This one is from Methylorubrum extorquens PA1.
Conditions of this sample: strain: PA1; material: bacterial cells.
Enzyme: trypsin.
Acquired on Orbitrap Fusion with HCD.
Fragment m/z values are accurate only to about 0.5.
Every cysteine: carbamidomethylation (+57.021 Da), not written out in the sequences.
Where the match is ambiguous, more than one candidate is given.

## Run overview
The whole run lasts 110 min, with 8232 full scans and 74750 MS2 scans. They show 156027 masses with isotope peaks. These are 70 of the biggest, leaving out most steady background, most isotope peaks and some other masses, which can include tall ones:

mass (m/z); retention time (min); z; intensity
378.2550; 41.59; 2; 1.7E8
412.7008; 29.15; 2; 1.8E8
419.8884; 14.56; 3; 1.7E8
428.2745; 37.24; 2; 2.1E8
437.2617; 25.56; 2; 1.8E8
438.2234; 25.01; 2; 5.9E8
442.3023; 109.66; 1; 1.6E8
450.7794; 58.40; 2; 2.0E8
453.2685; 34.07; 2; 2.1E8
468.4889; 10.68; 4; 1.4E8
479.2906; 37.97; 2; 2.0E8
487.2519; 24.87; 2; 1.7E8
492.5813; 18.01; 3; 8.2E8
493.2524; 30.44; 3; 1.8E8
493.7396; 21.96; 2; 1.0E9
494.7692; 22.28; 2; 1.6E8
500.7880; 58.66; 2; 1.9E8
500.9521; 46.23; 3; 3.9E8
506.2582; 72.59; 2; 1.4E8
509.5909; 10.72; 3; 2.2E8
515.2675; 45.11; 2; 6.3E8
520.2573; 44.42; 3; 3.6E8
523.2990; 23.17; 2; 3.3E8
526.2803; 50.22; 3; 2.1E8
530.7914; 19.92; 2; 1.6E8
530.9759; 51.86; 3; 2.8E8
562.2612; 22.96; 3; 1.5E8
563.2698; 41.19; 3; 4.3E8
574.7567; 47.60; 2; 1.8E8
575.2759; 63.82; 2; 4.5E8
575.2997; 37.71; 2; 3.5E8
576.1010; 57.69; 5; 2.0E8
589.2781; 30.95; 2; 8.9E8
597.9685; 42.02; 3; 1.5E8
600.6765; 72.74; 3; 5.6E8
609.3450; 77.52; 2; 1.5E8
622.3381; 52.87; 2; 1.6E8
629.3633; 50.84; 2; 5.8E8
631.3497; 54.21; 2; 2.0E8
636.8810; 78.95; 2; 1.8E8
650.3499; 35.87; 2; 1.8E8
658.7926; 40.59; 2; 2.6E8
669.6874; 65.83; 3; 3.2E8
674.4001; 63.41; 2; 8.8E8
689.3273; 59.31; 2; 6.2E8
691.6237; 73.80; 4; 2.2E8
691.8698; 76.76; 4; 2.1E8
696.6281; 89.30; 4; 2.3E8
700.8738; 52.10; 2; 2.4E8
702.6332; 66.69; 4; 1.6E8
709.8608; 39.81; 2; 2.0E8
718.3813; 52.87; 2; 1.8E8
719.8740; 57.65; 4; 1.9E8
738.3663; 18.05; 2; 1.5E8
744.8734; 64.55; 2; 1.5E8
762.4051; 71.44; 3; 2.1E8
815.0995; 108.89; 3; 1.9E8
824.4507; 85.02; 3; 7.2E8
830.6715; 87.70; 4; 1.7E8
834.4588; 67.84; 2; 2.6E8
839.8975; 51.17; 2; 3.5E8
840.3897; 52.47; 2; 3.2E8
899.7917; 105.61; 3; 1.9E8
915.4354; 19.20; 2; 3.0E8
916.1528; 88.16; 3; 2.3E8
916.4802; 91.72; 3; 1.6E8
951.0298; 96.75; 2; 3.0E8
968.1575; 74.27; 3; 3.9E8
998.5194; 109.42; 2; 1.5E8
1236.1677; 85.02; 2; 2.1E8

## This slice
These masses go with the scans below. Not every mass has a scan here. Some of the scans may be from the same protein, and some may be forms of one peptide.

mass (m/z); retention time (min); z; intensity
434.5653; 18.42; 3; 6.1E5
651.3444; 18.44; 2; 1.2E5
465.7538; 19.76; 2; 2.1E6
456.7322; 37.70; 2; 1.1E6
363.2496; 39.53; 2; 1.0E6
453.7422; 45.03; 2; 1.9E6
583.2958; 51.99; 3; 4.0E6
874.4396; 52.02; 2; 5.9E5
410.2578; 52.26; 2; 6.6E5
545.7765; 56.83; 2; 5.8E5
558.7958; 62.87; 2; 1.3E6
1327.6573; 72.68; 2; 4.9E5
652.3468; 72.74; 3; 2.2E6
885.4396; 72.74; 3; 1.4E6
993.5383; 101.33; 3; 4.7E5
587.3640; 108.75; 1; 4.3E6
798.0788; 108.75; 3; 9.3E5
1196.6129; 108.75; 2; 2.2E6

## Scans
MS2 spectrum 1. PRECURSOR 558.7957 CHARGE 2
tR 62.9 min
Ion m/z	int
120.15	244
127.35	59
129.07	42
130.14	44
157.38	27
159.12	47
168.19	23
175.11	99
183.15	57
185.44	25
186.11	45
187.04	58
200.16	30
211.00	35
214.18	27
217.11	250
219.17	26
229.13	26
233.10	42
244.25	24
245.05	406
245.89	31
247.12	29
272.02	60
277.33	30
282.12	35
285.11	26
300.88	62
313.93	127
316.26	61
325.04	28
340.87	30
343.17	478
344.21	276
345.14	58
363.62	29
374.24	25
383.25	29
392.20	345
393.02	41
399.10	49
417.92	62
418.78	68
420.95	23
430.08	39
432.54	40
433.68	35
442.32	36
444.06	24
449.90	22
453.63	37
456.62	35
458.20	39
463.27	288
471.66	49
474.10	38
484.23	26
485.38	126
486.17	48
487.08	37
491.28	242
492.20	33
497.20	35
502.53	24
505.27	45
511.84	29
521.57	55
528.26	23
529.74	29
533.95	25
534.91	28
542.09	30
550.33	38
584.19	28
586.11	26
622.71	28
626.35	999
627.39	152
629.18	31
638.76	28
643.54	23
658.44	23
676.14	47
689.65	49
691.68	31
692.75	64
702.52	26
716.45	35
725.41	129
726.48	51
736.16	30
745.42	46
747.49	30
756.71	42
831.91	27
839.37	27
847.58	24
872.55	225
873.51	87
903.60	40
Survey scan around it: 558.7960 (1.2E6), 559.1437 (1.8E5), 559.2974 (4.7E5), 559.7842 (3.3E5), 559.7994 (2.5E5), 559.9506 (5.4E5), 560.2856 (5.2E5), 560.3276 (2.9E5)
Peptide call: FPFVPADPAR [99%]
Source protein: Glutamine-dependent NAD(+) synthetase (nadE, B7KN64, Methylorubrum extorquens)
Annotation:
175.11  y1
217.11  a2
229.13  y2-NH3
245.05  b2
313.93  y6++
343.17  y3
374.24  b3-H2O
392.20  b3
393.02  b3 M+1
458.20  y4
463.27  a4
485.38  y9++
491.28  b4
492.20  b4 M+1
626.35  y6
627.39  y6 M+1
725.41  y7
726.48  y7 M+1
872.55  y8
873.51  y8 M+1

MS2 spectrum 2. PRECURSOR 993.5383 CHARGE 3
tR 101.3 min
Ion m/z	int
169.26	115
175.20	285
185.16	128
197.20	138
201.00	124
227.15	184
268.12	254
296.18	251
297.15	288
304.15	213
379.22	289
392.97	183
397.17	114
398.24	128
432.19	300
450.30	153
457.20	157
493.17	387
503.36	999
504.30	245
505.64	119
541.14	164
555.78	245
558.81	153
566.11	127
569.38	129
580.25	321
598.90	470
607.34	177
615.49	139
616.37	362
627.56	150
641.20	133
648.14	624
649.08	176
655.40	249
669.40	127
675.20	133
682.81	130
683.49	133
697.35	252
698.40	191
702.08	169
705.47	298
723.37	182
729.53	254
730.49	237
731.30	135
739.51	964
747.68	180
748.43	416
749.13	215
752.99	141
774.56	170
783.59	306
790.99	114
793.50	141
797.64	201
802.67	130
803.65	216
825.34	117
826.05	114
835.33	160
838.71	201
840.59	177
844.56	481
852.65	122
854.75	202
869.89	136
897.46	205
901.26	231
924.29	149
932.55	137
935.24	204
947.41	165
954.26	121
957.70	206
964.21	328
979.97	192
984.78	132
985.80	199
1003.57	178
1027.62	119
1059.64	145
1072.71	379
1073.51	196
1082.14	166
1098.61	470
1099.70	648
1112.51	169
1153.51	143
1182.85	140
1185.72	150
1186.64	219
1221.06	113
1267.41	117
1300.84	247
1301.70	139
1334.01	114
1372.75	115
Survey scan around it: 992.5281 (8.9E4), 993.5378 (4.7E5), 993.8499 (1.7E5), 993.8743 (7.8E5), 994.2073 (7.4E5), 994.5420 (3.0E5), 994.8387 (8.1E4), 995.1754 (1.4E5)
Peptide call: LAEGQRFPQAPVVTLADIDLDLIAQER [99%]
Source protein: Glutamine-dependent NAD(+) synthetase (nadE, B7KN64, Methylorubrum extorquens)
Annotation:
175.20  y1
185.16  b2
304.15  y2
432.19  y3
450.30  b8++
503.36  y4
504.30  y4 M+1
616.37  y5
648.14  b12++
655.40  b6
729.53  y6
793.50  y14++
844.56  y7
897.46  b17++
954.26  b18++
957.70  y8
1027.62  b9
1072.71  y9
1098.61  b10
1185.72  y10
1300.84  y11
1301.70  y11 M+1

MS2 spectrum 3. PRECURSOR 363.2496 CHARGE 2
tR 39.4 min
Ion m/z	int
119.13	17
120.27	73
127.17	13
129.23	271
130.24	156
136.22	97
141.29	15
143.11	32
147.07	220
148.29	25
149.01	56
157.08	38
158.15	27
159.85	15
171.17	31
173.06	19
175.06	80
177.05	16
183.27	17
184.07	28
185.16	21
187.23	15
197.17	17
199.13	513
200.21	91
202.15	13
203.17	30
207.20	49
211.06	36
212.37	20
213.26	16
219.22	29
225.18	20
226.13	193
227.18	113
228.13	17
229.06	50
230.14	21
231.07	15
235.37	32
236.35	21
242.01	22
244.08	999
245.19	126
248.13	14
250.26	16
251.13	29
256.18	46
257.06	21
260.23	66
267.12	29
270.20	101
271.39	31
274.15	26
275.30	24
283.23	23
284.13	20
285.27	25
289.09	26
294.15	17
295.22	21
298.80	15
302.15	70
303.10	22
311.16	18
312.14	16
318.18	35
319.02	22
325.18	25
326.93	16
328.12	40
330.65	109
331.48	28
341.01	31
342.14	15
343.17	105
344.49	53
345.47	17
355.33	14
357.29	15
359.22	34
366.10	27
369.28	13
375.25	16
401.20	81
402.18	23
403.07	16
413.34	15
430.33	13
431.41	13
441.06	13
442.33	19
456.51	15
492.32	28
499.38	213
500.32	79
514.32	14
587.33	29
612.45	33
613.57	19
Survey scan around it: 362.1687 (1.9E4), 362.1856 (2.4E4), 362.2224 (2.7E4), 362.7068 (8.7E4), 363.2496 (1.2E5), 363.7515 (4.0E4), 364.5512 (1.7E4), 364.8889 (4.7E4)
Peptide call: LLGVVPK [99%]
Source protein: Glutamine-dependent NAD(+) synthetase (nadE, B7KN64, Methylorubrum extorquens)
Annotation:
147.07  y1
199.13  a2
226.13  y2-H2O
227.18  b2
244.08  y2
256.18  a3
325.18  y3-H2O
343.17  y3
499.38  y5
500.32  y5 M+1
612.45  y6

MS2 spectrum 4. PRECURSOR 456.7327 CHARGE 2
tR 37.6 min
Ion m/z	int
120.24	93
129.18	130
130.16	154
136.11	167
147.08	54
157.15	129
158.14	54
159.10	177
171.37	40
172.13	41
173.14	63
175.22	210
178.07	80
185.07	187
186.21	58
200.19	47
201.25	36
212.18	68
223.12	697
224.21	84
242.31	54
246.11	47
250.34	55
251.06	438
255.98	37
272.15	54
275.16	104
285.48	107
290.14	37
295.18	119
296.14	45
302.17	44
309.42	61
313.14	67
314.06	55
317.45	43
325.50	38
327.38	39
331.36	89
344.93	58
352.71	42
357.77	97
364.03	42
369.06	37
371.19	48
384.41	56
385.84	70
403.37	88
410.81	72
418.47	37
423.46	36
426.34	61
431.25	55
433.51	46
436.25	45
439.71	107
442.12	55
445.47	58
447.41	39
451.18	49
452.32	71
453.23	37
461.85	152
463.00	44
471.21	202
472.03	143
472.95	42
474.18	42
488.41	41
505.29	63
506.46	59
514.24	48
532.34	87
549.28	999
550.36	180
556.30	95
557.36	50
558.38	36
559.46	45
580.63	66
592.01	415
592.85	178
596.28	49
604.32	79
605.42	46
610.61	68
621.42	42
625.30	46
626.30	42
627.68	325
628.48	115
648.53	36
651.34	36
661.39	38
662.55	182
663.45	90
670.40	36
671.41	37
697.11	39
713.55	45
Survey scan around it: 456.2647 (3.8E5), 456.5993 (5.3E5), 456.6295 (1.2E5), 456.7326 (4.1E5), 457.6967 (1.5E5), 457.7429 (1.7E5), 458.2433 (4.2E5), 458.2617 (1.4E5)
Peptide call: not identified

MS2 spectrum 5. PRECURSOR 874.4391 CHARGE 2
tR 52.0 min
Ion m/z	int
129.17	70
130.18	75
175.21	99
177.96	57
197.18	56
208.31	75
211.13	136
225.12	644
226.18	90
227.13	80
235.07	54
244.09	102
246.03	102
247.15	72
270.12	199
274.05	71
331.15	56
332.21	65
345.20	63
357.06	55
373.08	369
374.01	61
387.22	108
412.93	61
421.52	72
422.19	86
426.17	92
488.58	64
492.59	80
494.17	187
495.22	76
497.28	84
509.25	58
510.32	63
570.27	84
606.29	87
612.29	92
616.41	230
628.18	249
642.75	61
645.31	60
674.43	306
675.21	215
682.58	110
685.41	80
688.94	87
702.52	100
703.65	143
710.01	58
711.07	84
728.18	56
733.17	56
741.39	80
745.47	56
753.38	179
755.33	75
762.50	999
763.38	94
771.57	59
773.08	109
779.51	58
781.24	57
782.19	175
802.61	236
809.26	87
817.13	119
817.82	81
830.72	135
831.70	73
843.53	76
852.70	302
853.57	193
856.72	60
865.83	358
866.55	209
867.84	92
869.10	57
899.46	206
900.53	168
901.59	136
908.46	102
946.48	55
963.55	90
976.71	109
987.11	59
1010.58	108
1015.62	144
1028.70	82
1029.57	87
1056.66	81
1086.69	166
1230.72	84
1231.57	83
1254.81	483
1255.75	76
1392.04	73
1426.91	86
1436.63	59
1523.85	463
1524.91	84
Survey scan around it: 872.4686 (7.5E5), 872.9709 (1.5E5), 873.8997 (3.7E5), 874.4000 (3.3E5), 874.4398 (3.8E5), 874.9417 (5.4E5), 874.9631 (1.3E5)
Peptide call: SHPGDPAANVADISGLAR [99%]
Source protein: Glutamine-dependent NAD(+) synthetase (nadE, B7KN64, Methylorubrum extorquens)
Annotation:
175.21  y1
197.18  a2
225.12  b2
494.17  b5
495.22  b5 M+1
616.41  y6
628.18  y13++
645.31  b7-NH3
685.41  y14++
762.50  y16++
802.61  y8
865.83  prec-H2O++
901.59  y9
946.48  b10
1015.62  y10
1086.69  y11
1254.81  y13
1255.75  y13 M+1
1426.91  y15
1523.85  y16
1524.91  y16 M+1

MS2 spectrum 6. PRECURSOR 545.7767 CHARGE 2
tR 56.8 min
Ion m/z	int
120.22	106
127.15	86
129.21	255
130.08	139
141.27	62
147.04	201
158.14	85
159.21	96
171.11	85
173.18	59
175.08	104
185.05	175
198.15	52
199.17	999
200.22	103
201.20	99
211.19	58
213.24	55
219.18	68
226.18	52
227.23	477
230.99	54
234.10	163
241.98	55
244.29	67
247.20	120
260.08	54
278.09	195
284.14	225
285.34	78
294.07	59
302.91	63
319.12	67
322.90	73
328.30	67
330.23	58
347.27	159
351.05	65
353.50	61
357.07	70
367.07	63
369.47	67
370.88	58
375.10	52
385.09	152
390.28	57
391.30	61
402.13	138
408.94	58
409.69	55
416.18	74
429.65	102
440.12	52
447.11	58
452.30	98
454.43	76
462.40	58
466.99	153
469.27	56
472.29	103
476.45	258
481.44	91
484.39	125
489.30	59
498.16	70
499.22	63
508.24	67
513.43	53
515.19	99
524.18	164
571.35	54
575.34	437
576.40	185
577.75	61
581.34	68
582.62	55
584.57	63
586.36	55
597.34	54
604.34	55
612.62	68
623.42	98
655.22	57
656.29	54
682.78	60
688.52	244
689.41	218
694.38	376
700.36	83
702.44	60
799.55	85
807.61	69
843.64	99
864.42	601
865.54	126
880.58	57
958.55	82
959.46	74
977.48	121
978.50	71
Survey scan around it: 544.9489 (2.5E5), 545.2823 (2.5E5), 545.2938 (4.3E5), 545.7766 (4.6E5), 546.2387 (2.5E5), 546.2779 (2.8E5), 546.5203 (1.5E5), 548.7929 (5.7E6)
Peptide call: ILGLADDDMK [99%]
Source protein: Efflux RND transporter periplasmic adaptor subunit (KEC54_07025, A0AAX3WK98, Methylorubrum extorquens)
Annotation:
129.21  y1-H2O
147.04  y1
199.17  a2
227.23  b2
278.09  y2
284.14  b3
508.24  y4
623.42  y5
694.38  y6
864.42  y8
865.54  y8 M+1
977.48  y9
978.50  y9 M+1

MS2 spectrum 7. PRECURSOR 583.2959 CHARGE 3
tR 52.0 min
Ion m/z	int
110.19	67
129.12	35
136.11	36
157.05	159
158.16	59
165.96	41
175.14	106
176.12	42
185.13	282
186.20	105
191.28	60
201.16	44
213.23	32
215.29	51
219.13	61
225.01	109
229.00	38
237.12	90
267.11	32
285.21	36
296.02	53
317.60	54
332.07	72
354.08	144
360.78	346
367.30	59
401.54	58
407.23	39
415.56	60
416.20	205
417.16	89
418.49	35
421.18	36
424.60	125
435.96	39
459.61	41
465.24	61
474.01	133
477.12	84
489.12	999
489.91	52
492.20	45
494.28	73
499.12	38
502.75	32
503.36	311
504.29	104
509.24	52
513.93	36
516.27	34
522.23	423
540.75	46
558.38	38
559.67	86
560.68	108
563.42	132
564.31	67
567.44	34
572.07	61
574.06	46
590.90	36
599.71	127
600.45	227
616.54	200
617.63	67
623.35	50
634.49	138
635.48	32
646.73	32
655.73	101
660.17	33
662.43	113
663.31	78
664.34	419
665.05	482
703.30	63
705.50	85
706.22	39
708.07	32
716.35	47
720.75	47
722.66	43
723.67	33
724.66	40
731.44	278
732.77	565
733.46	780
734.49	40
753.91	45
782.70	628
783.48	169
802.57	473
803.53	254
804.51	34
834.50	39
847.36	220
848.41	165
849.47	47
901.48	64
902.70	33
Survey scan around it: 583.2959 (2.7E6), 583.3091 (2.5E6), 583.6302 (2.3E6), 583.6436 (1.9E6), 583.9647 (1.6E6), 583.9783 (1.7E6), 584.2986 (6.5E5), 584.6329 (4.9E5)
The same neutral mass as scan 5, in a different charge state and at about the same time. Recurring here: scan 5's b2, b5, y1, y6, y8 and y9.
Peptide call: SHPGDPAANVADISGLAR [99%]
Source protein: Glutamine-dependent NAD(+) synthetase (nadE, B7KN64, Methylorubrum extorquens)
Annotation:
110.19  immonium H
175.14  y1
225.01  b2
416.20  y4
424.60  b9++
474.01  b10++
494.28  b5
503.36  y5
504.29  y5 M+1
616.54  y6
617.63  y6 M+1
662.43  b7
731.44  y7
733.46  b8
734.49  b8 M+1
802.57  y8
803.53  y8 M+1
847.36  b9
901.48  y9

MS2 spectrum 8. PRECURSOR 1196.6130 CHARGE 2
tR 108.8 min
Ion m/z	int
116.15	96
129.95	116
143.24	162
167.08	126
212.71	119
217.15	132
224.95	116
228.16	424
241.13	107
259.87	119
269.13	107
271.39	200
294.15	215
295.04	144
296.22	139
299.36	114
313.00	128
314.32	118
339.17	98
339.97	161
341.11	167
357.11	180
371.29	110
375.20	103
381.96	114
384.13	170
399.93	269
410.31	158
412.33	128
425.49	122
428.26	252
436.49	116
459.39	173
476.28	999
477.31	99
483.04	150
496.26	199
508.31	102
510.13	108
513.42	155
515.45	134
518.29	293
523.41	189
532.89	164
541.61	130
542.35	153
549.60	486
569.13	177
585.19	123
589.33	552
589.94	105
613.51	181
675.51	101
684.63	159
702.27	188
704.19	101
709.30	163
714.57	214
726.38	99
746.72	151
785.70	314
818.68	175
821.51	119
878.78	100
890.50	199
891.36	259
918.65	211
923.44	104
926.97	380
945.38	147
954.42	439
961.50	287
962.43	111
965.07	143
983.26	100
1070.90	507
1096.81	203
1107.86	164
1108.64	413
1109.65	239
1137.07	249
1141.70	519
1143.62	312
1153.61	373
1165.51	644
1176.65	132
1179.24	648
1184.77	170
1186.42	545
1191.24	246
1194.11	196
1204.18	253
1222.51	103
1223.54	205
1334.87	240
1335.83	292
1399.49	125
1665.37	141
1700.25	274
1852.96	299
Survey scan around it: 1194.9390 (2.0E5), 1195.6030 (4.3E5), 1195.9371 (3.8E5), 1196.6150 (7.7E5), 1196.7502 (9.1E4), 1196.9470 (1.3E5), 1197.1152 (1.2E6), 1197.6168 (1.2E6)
Peptide call: LGGLEAPFGTDLIFAADDLPGFR [99%]
Source protein: Glutamine-dependent NAD(+) synthetase (nadE, B7KN64, Methylorubrum extorquens)
Annotation:
143.24  a2
228.16  b3
341.11  b4
476.28  y4
477.31  y4 M+1
513.42  a6
589.33  y5
890.50  y8
961.50  y9
962.43  y9 M+1
1108.64  y10
1109.65  y10 M+1
1143.62  a12
1153.61  b12-H2O
1334.87  y12

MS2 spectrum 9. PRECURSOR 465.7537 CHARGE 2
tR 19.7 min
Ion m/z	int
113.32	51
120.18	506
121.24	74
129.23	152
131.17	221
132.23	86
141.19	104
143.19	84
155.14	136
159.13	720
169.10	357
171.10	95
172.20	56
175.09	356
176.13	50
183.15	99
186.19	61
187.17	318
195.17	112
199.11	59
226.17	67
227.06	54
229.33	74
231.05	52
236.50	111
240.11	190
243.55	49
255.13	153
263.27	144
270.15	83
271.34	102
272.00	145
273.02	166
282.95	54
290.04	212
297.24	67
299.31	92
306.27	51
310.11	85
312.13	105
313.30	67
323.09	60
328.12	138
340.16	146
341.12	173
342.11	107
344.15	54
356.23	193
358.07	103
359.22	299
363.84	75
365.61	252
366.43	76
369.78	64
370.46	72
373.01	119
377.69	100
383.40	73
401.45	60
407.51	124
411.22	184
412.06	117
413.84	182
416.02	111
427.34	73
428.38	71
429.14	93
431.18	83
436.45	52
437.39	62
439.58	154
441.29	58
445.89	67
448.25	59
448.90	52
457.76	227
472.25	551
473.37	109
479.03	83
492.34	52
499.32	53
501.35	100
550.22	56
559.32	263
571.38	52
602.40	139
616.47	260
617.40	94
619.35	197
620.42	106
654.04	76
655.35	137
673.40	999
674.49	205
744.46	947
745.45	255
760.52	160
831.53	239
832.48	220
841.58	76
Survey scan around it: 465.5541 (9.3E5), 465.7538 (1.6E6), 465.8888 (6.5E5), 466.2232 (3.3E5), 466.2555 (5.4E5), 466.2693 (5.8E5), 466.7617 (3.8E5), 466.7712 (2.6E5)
Peptide call: VSAGGSLSPR [99%]
Source protein: Glutamine-dependent NAD(+) synthetase (nadE, B7KN64, Methylorubrum extorquens)
Annotation:
159.13  a2
169.10  b2-H2O
175.09  y1
187.17  b2
240.11  b3-H2O
255.13  y2-NH3
297.24  b4-H2O
359.22  y3
441.29  b6-H2O
472.25  y4
473.37  y4 M+1
559.32  y5
616.47  y6
617.40  y6 M+1
655.35  y7-H2O
673.40  y7
674.49  y7 M+1
744.46  y8
745.45  y8 M+1
831.53  y9

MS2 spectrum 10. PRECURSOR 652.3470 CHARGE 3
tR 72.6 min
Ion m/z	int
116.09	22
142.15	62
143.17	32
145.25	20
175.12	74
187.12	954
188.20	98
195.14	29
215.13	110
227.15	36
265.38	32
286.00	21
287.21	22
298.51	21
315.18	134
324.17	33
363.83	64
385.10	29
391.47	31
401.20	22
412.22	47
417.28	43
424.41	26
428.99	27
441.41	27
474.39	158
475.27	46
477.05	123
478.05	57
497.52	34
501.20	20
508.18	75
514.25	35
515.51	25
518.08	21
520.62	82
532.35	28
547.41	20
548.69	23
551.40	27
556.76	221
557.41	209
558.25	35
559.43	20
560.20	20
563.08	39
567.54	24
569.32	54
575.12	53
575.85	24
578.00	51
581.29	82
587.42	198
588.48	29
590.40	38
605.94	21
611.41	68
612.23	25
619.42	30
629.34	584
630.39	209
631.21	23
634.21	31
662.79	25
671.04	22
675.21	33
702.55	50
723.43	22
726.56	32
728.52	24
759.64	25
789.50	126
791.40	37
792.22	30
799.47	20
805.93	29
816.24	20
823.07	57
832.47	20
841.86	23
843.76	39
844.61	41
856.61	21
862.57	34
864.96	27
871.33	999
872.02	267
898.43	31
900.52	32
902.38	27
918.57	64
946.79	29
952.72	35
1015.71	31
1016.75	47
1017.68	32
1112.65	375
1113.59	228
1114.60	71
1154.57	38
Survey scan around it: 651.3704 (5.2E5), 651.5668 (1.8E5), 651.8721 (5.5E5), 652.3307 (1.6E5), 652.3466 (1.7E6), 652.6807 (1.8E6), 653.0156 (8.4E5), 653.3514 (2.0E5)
Peptide call: TIPFRLDPPESDLGLER [99%]
Source protein: Glutamine-dependent NAD(+) synthetase (nadE, B7KN64, Methylorubrum extorquens)
Annotation:
175.12  y1
187.12  a2
215.13  b2
287.21  y2-NH3
417.28  y3
474.39  y4
475.27  y4 M+1
556.76  y10++
581.29  y15+++
587.42  y5
588.48  y5 M+1
671.04  y12++
702.55  y6
728.52  b6
789.50  y7
871.33  y15++
918.57  y8
1112.65  y10
1113.59  y10 M+1

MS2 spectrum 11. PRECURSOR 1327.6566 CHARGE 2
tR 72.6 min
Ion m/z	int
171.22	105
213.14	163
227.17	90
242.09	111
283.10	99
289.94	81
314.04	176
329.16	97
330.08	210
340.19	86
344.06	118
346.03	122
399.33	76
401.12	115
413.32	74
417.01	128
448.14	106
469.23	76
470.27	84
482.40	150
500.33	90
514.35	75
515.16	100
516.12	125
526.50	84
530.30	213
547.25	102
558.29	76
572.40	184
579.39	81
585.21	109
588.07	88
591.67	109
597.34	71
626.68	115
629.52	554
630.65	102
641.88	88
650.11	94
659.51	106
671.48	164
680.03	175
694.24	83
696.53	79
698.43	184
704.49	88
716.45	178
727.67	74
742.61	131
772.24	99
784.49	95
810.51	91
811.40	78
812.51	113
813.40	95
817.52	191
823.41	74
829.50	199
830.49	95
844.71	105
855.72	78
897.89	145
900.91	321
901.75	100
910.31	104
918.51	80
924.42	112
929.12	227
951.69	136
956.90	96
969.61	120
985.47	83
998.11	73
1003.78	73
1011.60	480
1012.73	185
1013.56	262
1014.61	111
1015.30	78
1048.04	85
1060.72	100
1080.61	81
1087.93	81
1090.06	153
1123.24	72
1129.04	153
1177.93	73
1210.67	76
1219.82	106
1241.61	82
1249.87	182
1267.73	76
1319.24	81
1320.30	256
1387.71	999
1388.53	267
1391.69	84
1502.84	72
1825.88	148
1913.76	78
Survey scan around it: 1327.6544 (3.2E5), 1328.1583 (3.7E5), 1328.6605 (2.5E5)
Peptide call: AVLDTEISPELVPASEGEGPQSTEAK [90%]
Source protein: Glutamine-dependent NAD(+) synthetase (nadE, B7KN64, Methylorubrum extorquens)
Annotation:
171.22  b2
329.16  y3-H2O
399.33  b4
448.14  y4
482.40  b5-H2O
500.33  b5
629.52  b6
630.65  b6 M+1
742.61  b7
817.52  y8
829.50  b8
830.49  b8 M+1
985.47  y10-H2O
1003.78  y10
1013.56  y20++
1219.82  y12
1249.87  b12-H2O
1267.73  b12
1387.71  y14
1388.53  y14 M+1
1825.88  y18

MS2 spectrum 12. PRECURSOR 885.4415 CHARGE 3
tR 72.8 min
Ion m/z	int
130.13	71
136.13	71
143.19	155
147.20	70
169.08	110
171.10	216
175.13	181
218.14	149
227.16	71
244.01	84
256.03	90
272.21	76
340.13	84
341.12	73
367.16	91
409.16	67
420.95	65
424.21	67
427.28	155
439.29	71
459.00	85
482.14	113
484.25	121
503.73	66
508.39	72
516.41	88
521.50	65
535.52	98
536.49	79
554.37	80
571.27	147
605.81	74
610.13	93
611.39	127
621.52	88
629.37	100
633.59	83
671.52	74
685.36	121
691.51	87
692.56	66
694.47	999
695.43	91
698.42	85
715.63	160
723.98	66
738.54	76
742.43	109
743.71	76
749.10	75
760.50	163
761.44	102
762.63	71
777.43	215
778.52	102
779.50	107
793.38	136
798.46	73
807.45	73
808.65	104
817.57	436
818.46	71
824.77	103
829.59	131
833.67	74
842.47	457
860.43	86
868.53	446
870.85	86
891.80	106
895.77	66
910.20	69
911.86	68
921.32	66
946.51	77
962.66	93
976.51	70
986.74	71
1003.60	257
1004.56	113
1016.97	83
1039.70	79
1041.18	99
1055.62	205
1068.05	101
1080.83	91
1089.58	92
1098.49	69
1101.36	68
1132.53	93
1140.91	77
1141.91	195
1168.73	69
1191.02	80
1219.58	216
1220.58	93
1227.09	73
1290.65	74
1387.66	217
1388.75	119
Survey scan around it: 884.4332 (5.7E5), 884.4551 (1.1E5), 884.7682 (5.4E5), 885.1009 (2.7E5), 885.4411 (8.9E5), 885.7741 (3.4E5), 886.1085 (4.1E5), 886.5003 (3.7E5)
The same neutral mass as scan 11, at another charge and at about the same time. Shared peaks include that scan's b2, b6, b8, y8, y10, y12 and y14.
Peptide call: AVLDTEISPELVPASEGEGPQSTEAK [99%]
Source protein: Glutamine-dependent NAD(+) synthetase (nadE, B7KN64, Methylorubrum extorquens)
Annotation:
130.13  y1-NH3
143.19  a2
147.20  y1
171.10  b2
218.14  y2
535.52  y5
611.39  b6-H2O
629.37  b6
694.47  y14++
742.43  b7 or y7-H2O
760.50  y7
761.44  y7 M+1
817.57  y8
818.46  y8 M+1
829.59  b8
946.51  y9
1003.60  y10
1004.56  y10 M+1
1055.62  b10
1132.53  y11
1168.73  b11
1219.58  y12
1220.58  y12 M+1
1290.65  y13
1387.66  y14
1388.75  y14 M+1

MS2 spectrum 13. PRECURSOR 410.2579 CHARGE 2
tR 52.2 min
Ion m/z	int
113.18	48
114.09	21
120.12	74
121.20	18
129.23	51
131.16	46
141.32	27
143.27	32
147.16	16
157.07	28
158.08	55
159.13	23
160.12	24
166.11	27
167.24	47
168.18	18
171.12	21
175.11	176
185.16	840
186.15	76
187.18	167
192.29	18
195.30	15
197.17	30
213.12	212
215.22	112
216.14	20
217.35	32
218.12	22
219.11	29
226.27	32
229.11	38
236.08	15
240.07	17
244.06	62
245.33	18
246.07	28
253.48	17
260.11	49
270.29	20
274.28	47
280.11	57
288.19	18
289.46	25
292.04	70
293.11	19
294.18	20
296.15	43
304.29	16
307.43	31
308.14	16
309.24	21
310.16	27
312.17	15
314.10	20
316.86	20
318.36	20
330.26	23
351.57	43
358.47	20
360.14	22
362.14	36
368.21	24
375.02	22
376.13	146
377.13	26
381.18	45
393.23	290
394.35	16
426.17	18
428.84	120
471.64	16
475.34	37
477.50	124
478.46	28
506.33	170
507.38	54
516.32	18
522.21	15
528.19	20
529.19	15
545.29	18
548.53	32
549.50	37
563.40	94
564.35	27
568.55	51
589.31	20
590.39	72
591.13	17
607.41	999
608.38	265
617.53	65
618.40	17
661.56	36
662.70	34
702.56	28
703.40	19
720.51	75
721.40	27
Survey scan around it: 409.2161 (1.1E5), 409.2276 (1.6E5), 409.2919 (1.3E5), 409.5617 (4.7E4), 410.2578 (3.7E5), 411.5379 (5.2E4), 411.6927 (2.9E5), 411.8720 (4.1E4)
Peptide call: VITIFAR [99%]
Source protein: Efflux RND transporter periplasmic adaptor subunit (KEC54_07025, A0AAX3WK98, Methylorubrum extorquens)
Annotation:
120.12  immonium F
158.08  y1-NH3
175.11  y1
185.16  a2
213.12  b2
229.11  y2-NH3
246.07  y2
376.13  y3-NH3
377.13  y3-NH3 M+1
393.23  y3
394.35  y3 M+1
506.33  y4
507.38  y4 M+1
590.39  y5-NH3
607.41  y5
608.38  y5 M+1
720.51  y6
721.40  y6 M+1

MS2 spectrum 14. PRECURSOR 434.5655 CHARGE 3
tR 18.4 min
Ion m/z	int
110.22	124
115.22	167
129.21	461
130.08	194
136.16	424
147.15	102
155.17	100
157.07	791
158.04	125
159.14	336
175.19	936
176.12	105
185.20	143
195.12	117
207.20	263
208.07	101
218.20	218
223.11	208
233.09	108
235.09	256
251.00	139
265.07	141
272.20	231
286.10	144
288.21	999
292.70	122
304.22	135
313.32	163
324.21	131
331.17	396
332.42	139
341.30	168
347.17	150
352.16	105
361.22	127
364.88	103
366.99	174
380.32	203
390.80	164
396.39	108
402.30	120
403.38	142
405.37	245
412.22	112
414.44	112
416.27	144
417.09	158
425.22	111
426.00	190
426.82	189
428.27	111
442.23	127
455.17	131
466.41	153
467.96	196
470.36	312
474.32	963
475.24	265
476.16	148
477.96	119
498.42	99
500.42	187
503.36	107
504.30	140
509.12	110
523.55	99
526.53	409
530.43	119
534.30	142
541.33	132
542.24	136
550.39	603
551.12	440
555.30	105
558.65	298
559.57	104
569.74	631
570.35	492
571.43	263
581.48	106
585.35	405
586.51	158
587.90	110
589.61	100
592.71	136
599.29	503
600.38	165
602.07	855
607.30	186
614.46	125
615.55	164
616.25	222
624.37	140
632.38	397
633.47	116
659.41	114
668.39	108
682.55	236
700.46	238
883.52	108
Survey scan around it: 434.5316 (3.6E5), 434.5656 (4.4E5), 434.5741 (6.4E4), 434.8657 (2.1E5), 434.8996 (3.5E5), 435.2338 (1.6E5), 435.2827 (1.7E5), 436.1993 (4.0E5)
Peptide call: ALREETQGELR [99%]
Source protein: Putrescine transporter, ATP-binding component of ABC transporter (potG, A0A2N9AKS9, Methylorubrum extorquens)
Annotation:
157.07  y1-H2O or a2
175.19  y1
185.20  b2
288.21  y2
313.32  a3
324.21  b3-NH3
341.30  b3
470.36  b4
474.32  y4
475.24  y4 M+1
599.29  b5
600.38  b5 M+1
700.46  b6

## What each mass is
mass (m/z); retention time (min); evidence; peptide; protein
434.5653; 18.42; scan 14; ALREETQGELR; potG
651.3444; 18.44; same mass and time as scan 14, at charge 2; ALREETQGELR; potG
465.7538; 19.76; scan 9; VSAGGSLSPR; nadE
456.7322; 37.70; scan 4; unassigned; -
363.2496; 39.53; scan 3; LLGVVPK; nadE
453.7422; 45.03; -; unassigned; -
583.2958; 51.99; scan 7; SHPGDPAANVADISGLAR; nadE
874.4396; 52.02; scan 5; SHPGDPAANVADISGLAR; nadE
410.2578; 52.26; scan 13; VITIFAR; Efflux RND transporter periplasmic adaptor subunit (A0AAX3WK98)
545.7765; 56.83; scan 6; ILGLADDDMK; Efflux RND transporter periplasmic adaptor subunit (A0AAX3WK98)
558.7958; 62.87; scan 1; FPFVPADPAR; nadE
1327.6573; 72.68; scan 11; AVLDTEISPELVPASEGEGPQSTEAK; nadE
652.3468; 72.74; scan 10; TIPFRLDPPESDLGLER; nadE
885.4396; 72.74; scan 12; AVLDTEISPELVPASEGEGPQSTEAK; nadE
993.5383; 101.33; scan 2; LAEGQRFPQAPVVTLADIDLDLIAQER; nadE
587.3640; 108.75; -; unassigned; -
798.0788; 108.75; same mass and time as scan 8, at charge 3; LGGLEAPFGTDLIFAADDLPGFR; nadE
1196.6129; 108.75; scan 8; LGGLEAPFGTDLIFAADDLPGFR; nadE

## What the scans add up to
- Scans 1, 2, 3, 5, 7, 8, 9, 10, 11 and 12: 8 peptides of Glutamine-dependent NAD(+) synthetase (nadE, B7KN64, Methylorubrum extorquens). These scans cover residues 32-49, 126-132, 160-182, 269-295, 315-331, 336-345, 546-571 and 656-665 of its 690 residues.
- Scans 6 and 13: 2 peptides of Efflux RND transporter periplasmic adaptor subunit (KEC54_07025, A0AAX3WK98, Methylorubrum extorquens). These scans cover residues 108-114 and 208-217 of its 417 residues.